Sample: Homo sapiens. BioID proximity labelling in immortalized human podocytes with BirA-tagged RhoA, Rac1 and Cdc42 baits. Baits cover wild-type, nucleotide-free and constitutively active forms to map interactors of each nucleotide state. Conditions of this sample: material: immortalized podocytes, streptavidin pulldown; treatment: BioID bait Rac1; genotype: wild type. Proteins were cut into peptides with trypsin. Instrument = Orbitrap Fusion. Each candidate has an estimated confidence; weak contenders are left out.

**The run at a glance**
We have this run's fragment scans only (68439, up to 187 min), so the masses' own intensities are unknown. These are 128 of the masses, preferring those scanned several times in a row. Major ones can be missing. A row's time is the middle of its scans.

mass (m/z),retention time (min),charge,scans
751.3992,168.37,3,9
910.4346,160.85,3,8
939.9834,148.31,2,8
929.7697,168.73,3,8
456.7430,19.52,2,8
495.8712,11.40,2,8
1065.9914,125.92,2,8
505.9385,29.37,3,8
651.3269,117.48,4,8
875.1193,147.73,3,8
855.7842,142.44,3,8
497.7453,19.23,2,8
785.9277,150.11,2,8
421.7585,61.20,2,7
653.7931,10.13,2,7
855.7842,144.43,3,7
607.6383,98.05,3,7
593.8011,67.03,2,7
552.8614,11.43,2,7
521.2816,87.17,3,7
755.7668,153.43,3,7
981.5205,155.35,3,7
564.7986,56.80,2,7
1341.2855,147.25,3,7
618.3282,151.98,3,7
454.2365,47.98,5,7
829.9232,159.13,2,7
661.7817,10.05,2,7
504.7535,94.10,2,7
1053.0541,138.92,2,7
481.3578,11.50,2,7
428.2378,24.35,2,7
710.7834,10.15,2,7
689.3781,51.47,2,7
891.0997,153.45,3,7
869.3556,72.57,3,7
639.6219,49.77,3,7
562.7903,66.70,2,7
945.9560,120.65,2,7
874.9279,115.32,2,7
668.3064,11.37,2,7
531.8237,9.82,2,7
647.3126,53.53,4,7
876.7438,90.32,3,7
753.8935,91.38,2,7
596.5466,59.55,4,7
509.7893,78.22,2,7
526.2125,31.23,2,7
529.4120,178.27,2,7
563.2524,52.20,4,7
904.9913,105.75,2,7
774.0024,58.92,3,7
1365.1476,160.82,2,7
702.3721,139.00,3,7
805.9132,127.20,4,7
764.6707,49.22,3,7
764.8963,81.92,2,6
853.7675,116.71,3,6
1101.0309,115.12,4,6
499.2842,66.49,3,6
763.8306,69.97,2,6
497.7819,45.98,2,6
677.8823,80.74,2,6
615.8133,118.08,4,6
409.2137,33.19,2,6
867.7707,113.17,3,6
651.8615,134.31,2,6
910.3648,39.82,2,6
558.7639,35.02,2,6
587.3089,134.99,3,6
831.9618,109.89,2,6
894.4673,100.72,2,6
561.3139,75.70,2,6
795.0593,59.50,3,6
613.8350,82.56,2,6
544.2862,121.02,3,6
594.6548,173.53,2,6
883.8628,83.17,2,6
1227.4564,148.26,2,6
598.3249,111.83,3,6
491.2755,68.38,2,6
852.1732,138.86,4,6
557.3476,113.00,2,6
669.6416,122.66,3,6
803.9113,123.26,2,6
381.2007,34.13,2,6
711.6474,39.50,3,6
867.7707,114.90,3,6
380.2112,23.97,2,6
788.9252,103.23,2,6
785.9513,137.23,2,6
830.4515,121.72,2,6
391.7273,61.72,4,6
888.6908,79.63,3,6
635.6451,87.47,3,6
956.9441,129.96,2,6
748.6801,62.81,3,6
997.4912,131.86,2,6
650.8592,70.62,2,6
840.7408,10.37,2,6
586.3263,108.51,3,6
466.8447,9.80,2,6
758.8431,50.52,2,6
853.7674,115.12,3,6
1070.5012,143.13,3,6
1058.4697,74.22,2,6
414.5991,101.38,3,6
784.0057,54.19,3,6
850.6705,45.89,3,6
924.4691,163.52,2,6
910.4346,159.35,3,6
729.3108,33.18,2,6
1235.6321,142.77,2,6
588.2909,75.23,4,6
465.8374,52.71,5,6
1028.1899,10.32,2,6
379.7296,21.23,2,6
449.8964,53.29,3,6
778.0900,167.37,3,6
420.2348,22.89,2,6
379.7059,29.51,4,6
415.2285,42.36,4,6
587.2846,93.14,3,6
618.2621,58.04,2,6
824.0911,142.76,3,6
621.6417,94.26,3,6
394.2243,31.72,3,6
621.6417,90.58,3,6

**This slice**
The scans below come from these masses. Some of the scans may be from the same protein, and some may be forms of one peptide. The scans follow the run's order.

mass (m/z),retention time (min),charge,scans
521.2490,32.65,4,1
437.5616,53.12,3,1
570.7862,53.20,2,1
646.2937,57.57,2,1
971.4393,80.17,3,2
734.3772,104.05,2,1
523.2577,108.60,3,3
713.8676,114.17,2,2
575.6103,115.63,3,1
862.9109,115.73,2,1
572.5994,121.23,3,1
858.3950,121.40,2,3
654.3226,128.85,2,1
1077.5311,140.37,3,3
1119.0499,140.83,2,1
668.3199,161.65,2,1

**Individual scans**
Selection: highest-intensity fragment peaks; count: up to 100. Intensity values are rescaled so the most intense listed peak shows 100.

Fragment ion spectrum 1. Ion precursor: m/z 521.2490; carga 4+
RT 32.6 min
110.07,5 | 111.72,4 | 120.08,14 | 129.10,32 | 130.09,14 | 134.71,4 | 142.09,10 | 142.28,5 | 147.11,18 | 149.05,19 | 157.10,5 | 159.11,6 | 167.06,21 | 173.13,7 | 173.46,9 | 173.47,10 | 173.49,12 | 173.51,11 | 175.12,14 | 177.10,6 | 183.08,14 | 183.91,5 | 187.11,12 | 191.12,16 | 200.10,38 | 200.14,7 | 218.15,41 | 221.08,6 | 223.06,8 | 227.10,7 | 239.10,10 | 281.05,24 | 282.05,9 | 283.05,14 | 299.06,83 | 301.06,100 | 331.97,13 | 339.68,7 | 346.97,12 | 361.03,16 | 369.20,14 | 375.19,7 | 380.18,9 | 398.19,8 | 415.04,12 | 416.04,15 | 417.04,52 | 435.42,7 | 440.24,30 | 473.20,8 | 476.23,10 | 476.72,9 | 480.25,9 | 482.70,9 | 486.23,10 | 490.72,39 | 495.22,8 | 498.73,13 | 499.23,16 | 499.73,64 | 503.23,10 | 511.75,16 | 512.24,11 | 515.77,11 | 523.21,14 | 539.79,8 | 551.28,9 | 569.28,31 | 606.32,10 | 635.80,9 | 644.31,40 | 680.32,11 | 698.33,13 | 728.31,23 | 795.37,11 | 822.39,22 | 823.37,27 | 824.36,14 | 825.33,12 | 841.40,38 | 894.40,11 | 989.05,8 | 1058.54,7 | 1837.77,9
Best candidate: K(cm)STPKEETVNDPEEAGHR
How sure: 0.30
Also possible: KSTPK(cm)EETVNDPEEAGHR 0.10
The doubt is over which residue is modified.
Fragment annotation (first sequence): Imm-H 110.07, a1+ 159.11, y1+ 175.12, y3+ 369.20, b3+ 375.19, y7++ 398.19, y4+ 440.24, b8++ 480.25, y5-H2O+ 551.28, y5+ 569.28, b11-NH3++ 635.80, b11++ 644.31, y6-H2O+ 680.32, y6+ 698.33, y7+ 795.37, b7-NH3+ 841.40, b9+ 1058.54

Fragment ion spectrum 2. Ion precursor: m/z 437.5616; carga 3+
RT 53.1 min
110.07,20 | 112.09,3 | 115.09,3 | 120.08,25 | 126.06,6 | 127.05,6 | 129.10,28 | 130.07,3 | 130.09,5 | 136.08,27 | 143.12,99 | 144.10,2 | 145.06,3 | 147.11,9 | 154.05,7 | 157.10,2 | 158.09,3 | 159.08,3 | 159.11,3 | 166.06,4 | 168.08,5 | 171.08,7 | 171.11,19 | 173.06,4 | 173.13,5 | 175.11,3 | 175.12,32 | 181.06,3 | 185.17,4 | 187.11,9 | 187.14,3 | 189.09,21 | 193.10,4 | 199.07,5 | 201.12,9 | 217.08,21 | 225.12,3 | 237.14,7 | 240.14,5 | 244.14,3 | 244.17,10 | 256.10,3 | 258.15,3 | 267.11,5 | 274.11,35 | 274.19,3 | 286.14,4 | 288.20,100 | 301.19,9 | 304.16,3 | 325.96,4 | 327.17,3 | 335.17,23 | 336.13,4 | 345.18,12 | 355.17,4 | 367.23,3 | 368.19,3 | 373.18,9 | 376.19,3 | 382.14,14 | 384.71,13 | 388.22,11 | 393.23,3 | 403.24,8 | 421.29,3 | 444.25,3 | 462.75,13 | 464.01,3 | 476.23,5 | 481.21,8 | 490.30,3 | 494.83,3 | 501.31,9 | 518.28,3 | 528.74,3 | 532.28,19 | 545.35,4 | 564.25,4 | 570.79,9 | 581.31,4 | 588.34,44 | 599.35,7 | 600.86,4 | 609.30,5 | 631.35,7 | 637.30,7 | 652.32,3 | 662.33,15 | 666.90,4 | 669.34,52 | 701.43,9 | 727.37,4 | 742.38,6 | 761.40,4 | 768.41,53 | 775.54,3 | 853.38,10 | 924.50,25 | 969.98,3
Best candidate: AVSEGVVHEDLR
How sure: 0.99
Fragment annotation: Imm-H 110.07, Imm-R-NH3 112.09, int GV-CO 129.10, a2+ 143.12, int GV 157.10, y1-NH3+ 158.09, int VS-CO 159.11, b2+ 171.11, y1+ 175.12, int VS 187.11, int SE-CO 189.09, int SE-H2O 199.07, int SE 217.08, int VH 237.14, b3-H2O+ 240.14, int SEG-H2O 256.10, b3+ 258.15, int SEG 274.11, int EGV 286.14, y2+ 288.20, y5++ 335.17, int VSEG 373.18, y6-NH3++ 376.19, int HED 382.14, y6++ 384.71, int GVVH 393.23, y3+ 403.24, y8++ 462.75, int VHED 481.21, y4+ 532.28, y10++ 570.79, y5-NH3+ 652.32, y5+ 669.34, b8-H2O+ 761.40, y6+ 768.41, y8+ 924.50

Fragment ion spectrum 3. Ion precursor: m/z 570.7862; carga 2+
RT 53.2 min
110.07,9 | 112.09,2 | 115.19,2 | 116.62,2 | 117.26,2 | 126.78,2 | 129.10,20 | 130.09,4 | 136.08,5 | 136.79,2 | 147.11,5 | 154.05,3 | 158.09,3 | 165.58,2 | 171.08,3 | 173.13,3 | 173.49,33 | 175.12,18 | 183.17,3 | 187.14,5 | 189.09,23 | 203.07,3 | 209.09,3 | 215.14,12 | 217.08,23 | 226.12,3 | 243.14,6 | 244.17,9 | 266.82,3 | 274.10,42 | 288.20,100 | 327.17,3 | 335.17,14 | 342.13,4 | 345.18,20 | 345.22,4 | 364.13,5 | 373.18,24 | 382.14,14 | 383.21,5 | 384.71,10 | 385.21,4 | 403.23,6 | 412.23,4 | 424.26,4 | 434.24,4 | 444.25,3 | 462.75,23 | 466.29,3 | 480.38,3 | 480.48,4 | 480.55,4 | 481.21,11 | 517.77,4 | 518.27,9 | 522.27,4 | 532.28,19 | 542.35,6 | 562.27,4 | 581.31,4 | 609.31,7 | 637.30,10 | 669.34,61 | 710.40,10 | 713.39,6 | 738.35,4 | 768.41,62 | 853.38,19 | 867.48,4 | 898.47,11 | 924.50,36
Against scan 2, this peptide measures about 170.11 Da lighter. Shared peaks include scan 2's y3+, y4+, y5+, y5++, y6+, y6++, y8+ and y8++.
Best candidate: SEGVVHEDLR
How sure: 0.99
Fragment annotation: Imm-H 110.07, Imm-R-NH3 112.09, y1-NH3+ 158.09, y1+ 175.12, a2+ 189.09, b2+ 217.08, b3+ 274.10, y2+ 288.20, y5++ 335.17, a4+ 345.18, int HED-H2O 364.13, b4+ 373.18, int HED 382.14, y6++ 384.71, int EGVV 385.21, y3+ 403.23, y7++ 434.24, y8++ 462.75, int VHED 481.21, y9-H2O++ 518.27, y4+ 532.28, p-NH3++ 562.27, a6+ 581.31, b6+ 609.31, y5+ 669.34, b7+ 738.35, y6+ 768.41, b8+ 853.38, y7+ 867.48, y8+ 924.50

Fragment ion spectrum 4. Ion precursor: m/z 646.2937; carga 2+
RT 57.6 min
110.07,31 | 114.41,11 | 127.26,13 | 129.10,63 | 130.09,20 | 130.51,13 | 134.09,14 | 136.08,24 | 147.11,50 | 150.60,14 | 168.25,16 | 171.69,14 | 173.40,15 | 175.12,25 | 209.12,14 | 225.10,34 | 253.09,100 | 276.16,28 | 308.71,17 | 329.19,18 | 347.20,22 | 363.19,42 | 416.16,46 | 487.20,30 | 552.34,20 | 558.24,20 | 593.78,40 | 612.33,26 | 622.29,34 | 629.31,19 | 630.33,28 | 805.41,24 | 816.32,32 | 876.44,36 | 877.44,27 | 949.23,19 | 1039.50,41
Best candidate: (fo)-SHYAAEEISEK
How sure: 0.75
Also possible: S(fo)HYAAEEISEK 0.15
The doubt is over which residue is modified.
Fragment annotation (first sequence): Imm-H 110.07, y1-H2O+ 129.10, y1-NH3+ 130.09, Imm-Y 136.08, y1+ 147.11, a2+ 225.10, b2+ 253.09, y2+ 276.16, y3+ 363.19, b3+ 416.16, b4+ 487.20, b5+ 558.24, y7+ 805.41, b7+ 816.32, y8+ 876.44, y9+ 1039.50

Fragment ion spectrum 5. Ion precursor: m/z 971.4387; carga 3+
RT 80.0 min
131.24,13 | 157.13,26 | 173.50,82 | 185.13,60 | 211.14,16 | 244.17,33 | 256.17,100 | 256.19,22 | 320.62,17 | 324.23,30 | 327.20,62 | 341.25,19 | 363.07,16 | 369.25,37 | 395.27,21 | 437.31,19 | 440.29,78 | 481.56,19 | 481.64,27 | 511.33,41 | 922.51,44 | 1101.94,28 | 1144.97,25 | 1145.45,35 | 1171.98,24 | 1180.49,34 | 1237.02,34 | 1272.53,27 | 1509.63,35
Best candidate: LAALALASSENSSSTPEEC(cm)EEM(ox)SEKPK
How sure: 0.90
Fragment annotation: a2+ 157.13, b2+ 185.13, y2+ 244.17, b3+ 256.17, int AALA 327.20, a4+ 341.25, b4+ 369.25, b5+ 440.29, y20++ 1144.97, y21-NH3++ 1171.98, y21++ 1180.49, y22++ 1237.02, y23++ 1272.53, y12+ 1509.63

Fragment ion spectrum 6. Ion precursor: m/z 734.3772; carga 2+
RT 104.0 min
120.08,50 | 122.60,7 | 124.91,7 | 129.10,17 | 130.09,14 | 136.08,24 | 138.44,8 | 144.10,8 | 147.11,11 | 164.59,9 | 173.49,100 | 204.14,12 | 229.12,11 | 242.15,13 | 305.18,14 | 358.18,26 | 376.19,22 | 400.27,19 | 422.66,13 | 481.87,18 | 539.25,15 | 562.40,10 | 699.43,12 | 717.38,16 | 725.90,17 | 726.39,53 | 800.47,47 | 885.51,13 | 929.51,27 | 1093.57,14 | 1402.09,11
Best candidate: (fo)-LSFYETGEIPRK
How sure: 0.80
Also possible: LS(fo)FYETGEIPRK 0.05
The doubt is over which residue is modified.
Fragment annotation (first sequence): Imm-F 120.08, y1-H2O+ 129.10, y1-NH3+ 130.09, Imm-Y 136.08, y1+ 147.11, b2+ 229.12, b3-H2O+ 358.18, b3+ 376.19, y3+ 400.27, b4+ 539.25, y6+ 699.43, y7+ 800.47, y8+ 929.51

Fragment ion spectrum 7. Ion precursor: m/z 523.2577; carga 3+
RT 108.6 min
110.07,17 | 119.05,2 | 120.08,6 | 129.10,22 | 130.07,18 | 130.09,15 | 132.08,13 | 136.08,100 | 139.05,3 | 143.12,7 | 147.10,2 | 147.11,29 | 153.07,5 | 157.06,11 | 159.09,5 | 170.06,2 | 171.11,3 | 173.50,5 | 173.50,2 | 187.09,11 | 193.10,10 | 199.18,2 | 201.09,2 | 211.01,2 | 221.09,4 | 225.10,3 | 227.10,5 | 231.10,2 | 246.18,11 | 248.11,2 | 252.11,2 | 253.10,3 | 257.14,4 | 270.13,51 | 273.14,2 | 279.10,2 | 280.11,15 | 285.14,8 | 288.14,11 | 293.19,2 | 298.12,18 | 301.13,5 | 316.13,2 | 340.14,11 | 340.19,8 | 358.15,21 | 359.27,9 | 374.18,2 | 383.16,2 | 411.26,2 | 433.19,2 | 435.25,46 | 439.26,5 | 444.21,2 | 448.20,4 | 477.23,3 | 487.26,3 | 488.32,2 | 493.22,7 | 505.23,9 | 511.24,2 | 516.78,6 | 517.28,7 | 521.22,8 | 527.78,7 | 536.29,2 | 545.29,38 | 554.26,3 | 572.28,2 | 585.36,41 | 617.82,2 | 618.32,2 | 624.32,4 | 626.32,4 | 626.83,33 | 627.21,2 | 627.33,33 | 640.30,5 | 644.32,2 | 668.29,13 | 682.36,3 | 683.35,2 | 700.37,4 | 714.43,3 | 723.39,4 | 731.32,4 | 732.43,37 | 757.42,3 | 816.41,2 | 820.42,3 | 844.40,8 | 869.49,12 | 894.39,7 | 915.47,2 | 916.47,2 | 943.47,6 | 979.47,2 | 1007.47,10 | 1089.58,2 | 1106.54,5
Best candidate: EWYGYHFPELVK
How sure: 0.99
Fragment annotation: Imm-H 110.07, Imm-F 120.08, y1-H2O+ 129.10, y1-NH3+ 130.09, Imm-Y 136.08, y1+ 147.11, Imm-W 159.09, int YG-CO 193.10, int YG 221.09, int PE 227.10, y2+ 246.18, int HF-CO 257.14, int YH-CO 273.14, int HF 285.14, a2+ 288.14, y5++ 293.19, b2-H2O+ 298.12, int YH 301.13, b2+ 316.13, int PEL 340.19, int GYH 358.15, y3+ 359.27, y7++ 435.25, int PELV 439.26, int YHF 448.20, int FPEL 487.26, int GYHF 505.23, int HFPE 511.24, y8++ 516.78, y8++ isotope 517.28, int YGYH 521.22, y9-H2O++ 536.29, y9++ 545.29, y5+ 585.36, y10-H2O++ 617.82, y10-H2O++ isotope 618.32, y10++ 626.83, y10++ isotope 627.33, y6-H2O+ 714.43, y6+ 732.43, y7+ 869.49, y9+ 1089.58

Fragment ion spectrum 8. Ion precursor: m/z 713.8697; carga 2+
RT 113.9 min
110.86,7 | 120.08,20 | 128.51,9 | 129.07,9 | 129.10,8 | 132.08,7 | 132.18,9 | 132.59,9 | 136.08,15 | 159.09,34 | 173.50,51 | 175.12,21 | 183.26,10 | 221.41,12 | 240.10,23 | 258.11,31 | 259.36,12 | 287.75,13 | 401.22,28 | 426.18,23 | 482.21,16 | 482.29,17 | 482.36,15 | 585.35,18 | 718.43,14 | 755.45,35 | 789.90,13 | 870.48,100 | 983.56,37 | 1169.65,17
Best candidate: EQWLN(deam)GLALPER
How sure: 0.99
Fragment annotation: Imm-W 159.09, y1+ 175.12, b2-H2O+ 240.10, b2+ 258.11, y3+ 401.22, b3-H2O+ 426.18, y5+ 585.35, y7+ 755.45, y8+ 870.48, y9+ 983.56, y10+ 1169.65

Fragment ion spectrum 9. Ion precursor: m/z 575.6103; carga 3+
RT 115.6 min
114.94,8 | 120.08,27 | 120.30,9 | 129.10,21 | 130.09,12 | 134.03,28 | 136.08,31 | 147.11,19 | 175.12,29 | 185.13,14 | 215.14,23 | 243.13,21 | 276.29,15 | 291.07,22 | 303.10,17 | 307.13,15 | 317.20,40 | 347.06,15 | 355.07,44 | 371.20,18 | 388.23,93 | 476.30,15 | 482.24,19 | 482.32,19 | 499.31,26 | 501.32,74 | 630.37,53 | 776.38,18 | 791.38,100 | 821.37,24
Best candidate: LEQSYEALC(cm)ELAAAR
How sure: 0.99
Fragment annotation: Imm-Y 136.08, y1+ 175.12, int AL 185.13, a2+ 215.14, b2+ 243.13, int C(cm)E 291.07, y3+ 317.20, y4-NH3+ 371.20, y4+ 388.23, y5+ 501.32, y6+ 630.37, y7+ 791.38, b7+ 821.37

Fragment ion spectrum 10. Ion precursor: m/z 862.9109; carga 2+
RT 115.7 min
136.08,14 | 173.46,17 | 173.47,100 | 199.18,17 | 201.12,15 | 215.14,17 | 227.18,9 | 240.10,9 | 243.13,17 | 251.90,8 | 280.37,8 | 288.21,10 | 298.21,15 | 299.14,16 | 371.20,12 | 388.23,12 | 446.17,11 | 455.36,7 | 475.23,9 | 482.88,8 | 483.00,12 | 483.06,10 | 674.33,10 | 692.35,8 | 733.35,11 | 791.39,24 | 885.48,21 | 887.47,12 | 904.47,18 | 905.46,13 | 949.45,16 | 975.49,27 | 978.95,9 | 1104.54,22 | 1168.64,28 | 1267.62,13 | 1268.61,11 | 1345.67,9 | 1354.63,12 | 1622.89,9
Same neutral mass as scan 9, at another charge and at about the same time. Shared peaks include that scan's b2+, y4+ and y7+.
Best candidate: LEQSYEALC(cm)ELAAAR
How sure: 0.99
Fragment annotation: Imm-Y 136.08, a2+ 215.14, b2+ 243.13, b3+ 371.20, y4+ 388.23, y13-NH3++ 733.35, y7+ 791.39, y8+ 904.47, y9+ 975.49, y10+ 1104.54, y11+ 1267.62, y12+ 1354.63

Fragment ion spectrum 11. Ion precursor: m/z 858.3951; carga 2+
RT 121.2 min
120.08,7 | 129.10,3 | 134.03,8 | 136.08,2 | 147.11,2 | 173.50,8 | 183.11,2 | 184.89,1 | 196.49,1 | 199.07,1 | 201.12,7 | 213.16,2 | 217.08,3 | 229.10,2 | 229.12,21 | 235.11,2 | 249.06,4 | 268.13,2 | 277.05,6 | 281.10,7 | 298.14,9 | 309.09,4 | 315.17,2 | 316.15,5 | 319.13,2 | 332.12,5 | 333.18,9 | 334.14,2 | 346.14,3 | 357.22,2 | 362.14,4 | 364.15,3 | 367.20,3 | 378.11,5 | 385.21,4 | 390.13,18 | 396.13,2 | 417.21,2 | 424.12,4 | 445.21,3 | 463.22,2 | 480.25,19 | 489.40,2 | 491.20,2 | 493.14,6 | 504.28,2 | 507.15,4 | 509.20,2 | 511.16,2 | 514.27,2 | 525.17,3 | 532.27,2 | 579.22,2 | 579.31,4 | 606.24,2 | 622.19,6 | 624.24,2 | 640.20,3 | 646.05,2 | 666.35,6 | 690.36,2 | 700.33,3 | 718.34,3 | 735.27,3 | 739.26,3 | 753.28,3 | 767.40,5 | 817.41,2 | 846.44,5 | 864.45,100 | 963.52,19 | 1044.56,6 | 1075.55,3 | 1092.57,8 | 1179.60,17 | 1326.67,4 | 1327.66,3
Best candidate: IDC(cm)FSEVPTSVFGEK
How sure: 0.99
Fragment annotation: Imm-F 120.08, y1-H2O+ 129.10, y1+ 147.11, int SE-H2O 199.07, a2+ 201.12, int SE 217.08, b2+ 229.12, int FS 235.11, int DC(cm)-CO 249.06, int DC(cm) 277.05, int C(cm)F-CO 281.10, int C(cm)F 309.09, y3-H2O+ 315.17, y3-NH3+ 316.15, y3+ 333.18, int FGE 334.14, int FSE-H2O 346.14, a3+ 362.14, int FSE 364.15, int C(cm)FS-H2O 378.11, int VPTS 385.21, b3+ 390.13, int C(cm)FS 396.13, int DC(cm)F 424.12, y4-NH3+ 463.22, y4+ 480.25, int DC(cm)FS 511.16, int C(cm)FSE 525.17, y5+ 579.31, b5-H2O+ 606.24, b5+ 624.24, y6+ 666.35, b6-H2O+ 735.27, b6+ 753.28, y7+ 767.40, y8-H2O+ 846.44, y8+ 864.45, y9+ 963.52, y10-NH3+ 1075.55, y10+ 1092.57, y11+ 1179.60, y12+ 1326.67

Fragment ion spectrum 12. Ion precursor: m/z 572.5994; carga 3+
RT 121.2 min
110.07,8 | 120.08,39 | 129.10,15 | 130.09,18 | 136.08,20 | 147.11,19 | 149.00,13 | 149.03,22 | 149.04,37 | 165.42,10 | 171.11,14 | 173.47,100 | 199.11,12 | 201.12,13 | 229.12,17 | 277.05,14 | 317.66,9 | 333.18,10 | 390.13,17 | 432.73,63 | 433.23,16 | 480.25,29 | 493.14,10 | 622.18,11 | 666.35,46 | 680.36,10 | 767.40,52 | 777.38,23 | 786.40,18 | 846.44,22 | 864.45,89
Same neutral mass as scan 11, in a different charge state and at about the same time. Shared peaks include that scan's b2+, b3+, y1+, y3+, y4+, y6+, y7+ and y8+.
Best candidate: IDC(cm)FSEVPTSVFGEK
How sure: 0.99
Fragment annotation: Imm-F 120.08, y1-H2O+ 129.10, y1-NH3+ 130.09, y1+ 147.11, int PT-CO 171.11, int PT 199.11, a2+ 201.12, b2+ 229.12, int DC(cm) 277.05, y3+ 333.18, b3+ 390.13, y8++ 432.73, y4+ 480.25, y6+ 666.35, y7+ 767.40, y8-H2O+ 846.44, y8+ 864.45

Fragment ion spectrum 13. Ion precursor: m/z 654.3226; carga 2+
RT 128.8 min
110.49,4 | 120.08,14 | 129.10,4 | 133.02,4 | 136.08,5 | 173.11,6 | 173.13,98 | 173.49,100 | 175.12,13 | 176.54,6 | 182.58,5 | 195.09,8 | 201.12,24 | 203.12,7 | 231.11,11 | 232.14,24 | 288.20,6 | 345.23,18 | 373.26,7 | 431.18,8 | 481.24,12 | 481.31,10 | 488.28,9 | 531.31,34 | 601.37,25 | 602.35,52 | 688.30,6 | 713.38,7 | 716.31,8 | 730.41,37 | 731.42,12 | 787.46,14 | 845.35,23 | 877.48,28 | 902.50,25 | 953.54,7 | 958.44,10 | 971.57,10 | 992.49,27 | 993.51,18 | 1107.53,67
Best candidate: SLDDFQAWLGR
How sure: 0.99
Fragment annotation: Imm-F 120.08, a2+ 173.13, y1+ 175.12, b2+ 201.12, y2+ 232.14, y3+ 345.23, b4+ 431.18, y4+ 531.31, y5+ 602.35, b6-H2O+ 688.30, y6-NH3+ 713.38, y6+ 730.41, y7+ 877.48, y8+ 992.49, y9+ 1107.53
Probably co-isolated: GHYTEGAELVDSVLDVVR (3+, m/z 653.67): b2+ 195.09, y3+ 373.26, y4+ 488.28, y5+ 601.37, y8+ 902.50, b9+ 958.44

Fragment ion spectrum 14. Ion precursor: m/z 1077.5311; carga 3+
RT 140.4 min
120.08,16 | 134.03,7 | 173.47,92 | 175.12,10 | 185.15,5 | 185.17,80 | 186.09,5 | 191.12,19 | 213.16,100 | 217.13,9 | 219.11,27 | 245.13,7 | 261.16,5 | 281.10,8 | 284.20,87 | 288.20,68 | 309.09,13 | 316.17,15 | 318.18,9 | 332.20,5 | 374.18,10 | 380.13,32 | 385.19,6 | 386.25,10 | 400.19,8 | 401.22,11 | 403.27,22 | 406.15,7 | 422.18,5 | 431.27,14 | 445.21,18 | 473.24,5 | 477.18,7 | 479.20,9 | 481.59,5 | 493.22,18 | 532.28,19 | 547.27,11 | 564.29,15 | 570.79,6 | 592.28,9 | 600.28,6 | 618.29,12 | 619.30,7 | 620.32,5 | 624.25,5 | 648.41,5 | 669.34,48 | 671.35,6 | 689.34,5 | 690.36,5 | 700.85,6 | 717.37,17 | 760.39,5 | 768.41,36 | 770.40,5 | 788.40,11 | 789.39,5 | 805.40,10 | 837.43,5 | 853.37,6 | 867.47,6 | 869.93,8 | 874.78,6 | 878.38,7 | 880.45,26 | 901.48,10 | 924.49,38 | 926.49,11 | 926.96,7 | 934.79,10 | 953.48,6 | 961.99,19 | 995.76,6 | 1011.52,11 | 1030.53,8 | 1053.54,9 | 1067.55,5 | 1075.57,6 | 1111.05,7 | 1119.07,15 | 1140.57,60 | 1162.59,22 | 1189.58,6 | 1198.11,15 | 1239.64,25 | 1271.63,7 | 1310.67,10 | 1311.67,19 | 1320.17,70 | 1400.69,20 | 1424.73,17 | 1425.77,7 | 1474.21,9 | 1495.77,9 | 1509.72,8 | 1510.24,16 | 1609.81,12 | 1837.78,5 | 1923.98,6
Compared with scan 2, this peptide measures about 1919.91 Da heavier. Recurring here: that scan's y1+, y2+, y4+, y5+, y6+, y8+ and y10++.
Best candidate: LVAFC(cm)PFASSQVALENANAVSEGVVHEDLR
How sure: 0.99
Fragment annotation: Imm-F 120.08, y1+ 175.12, a2+ 185.17, int NA 186.09, int AF-CO 191.12, b2+ 213.16, int PF-CO 217.13, int AF 219.11, int PF 245.13, int FC(cm)-CO 281.10, b3+ 284.20, y2+ 288.20, int FC(cm) 309.09, int PFA 316.17, int VAF 318.18, int AFC(cm) 380.13, a4+ 403.27, int FC(cm)P 406.15, b4+ 431.27, int AFC(cm)P 477.18, int VAFC(cm) 479.20, y4+ 532.28, a5+ 564.29, y10++ 570.79, b5+ 592.28, int PFASSQ 618.29, y11++ 620.32, y5+ 669.34, b6+ 689.34, y6+ 768.41, y15++ 805.40, y7+ 867.47, y16++ 869.93, y8+ 924.49, y18-NH3++ 953.48, y18++ 961.99, y19++ 1011.52, y9+ 1053.54, y20++ 1075.57, y21++ 1119.07, y10+ 1140.57, y22++ 1162.59, y23-NH3++ 1189.58, y23++ 1198.11, y11+ 1239.64, y24++ 1271.63, y12+ 1310.67, y25-NH3++ 1311.67, y25++ 1320.17, y26++ 1400.69, y13+ 1424.73, y27++ 1474.21, y14+ 1495.77, y28++ 1509.72, y15+ 1609.81

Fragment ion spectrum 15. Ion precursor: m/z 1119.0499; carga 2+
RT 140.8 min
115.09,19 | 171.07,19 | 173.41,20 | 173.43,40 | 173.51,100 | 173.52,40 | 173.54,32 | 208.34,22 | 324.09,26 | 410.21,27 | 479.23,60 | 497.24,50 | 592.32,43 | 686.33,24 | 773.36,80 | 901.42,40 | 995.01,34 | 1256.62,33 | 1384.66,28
Best candidate: (pyro)-QLANSLSGVQNQLQSFNSYR
How sure: 0.90
Fragment annotation: b4+ 410.21, b5-H2O+ 479.23, b5+ 497.24, b6-H2O+ 592.32, y5+ 686.33, y6+ 773.36, y7+ 901.42, y10+ 1256.62, y11+ 1384.66

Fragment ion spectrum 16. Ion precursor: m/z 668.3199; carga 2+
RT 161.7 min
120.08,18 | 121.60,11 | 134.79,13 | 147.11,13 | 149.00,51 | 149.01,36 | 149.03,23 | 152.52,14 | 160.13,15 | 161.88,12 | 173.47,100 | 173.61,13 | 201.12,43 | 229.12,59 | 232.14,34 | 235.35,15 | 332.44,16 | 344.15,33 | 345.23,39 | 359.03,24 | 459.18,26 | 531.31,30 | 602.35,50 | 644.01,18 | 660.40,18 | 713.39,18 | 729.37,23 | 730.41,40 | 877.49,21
Compared with scan 13, this peptide measures about 27.99 Da heavier. Recurring here: scan 13's y2+, y3+, y4+, y5+, y6+ and y7+. Shifted by that mass: that scan's b2+ to 229.12, b4+ to 459.18.
Best candidate: (fo)-SLDDFQAWLGR
How sure: 0.85
Fragment annotation: Imm-F 120.08, a2+ 201.12, b2+ 229.12, y2+ 232.14, b3+ 344.15, y3+ 345.23, b4+ 459.18, y4+ 531.31, y5+ 602.35, y6-NH3+ 713.39, y6+ 730.41, y7+ 877.49

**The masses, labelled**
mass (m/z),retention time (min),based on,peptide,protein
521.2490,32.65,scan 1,K(cm)STPKEETVNDPEEAGHR (only a guess),"NOP56, if the peptide is right"
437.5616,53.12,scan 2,AVSEGVVHEDLR,NOP56
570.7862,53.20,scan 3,SEGVVHEDLR,NOP56
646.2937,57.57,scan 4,(fo)-SHYAAEEISEK (site uncertain),SPTBN2
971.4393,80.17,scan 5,LAALALASSENSSSTPEEC(cm)EEM(ox)SEKPK,NOP56
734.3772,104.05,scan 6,(fo)-LSFYETGEIPRK (site uncertain),NOP56
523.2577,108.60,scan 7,EWYGYHFPELVK,NOP56
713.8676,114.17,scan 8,EQWLN(deam)GLALPER,SPTBN2
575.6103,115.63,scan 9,LEQSYEALC(cm)ELAAAR,SPTBN2
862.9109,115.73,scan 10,LEQSYEALC(cm)ELAAAR,SPTBN2
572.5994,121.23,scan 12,IDC(cm)FSEVPTSVFGEK,NOP56
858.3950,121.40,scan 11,IDC(cm)FSEVPTSVFGEK,NOP56
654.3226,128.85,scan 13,SLDDFQAWLGR,SPTBN2
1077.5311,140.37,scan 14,LVAFC(cm)PFASSQVALENANAVSEGVVHEDLR,NOP56
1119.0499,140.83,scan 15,(pyro)-QLANSLSGVQNQLQSFNSYR,SPTBN2
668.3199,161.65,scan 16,(fo)-SLDDFQAWLGR,SPTBN2

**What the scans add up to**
- Scans 2, 3, 5, 6, 7, 11, 12 and 14: 7 peptides of Nucleolar protein 56 (NOP56, O00567). These scans cover residues 48-77, 191-202, 382-396, 405-416 and 454-480 of its 594 residues. Scan 1 may belong here too.
- Scans 4, 8, 9, 10, 13, 15 and 16: 5 peptides of Spectrin beta chain, non-erythrocytic 2 (SPTBN2, O15020). These scans cover residues 332-351, 619-633, 872-883, 1073-1083 and 1977-1987 of its 2390 residues.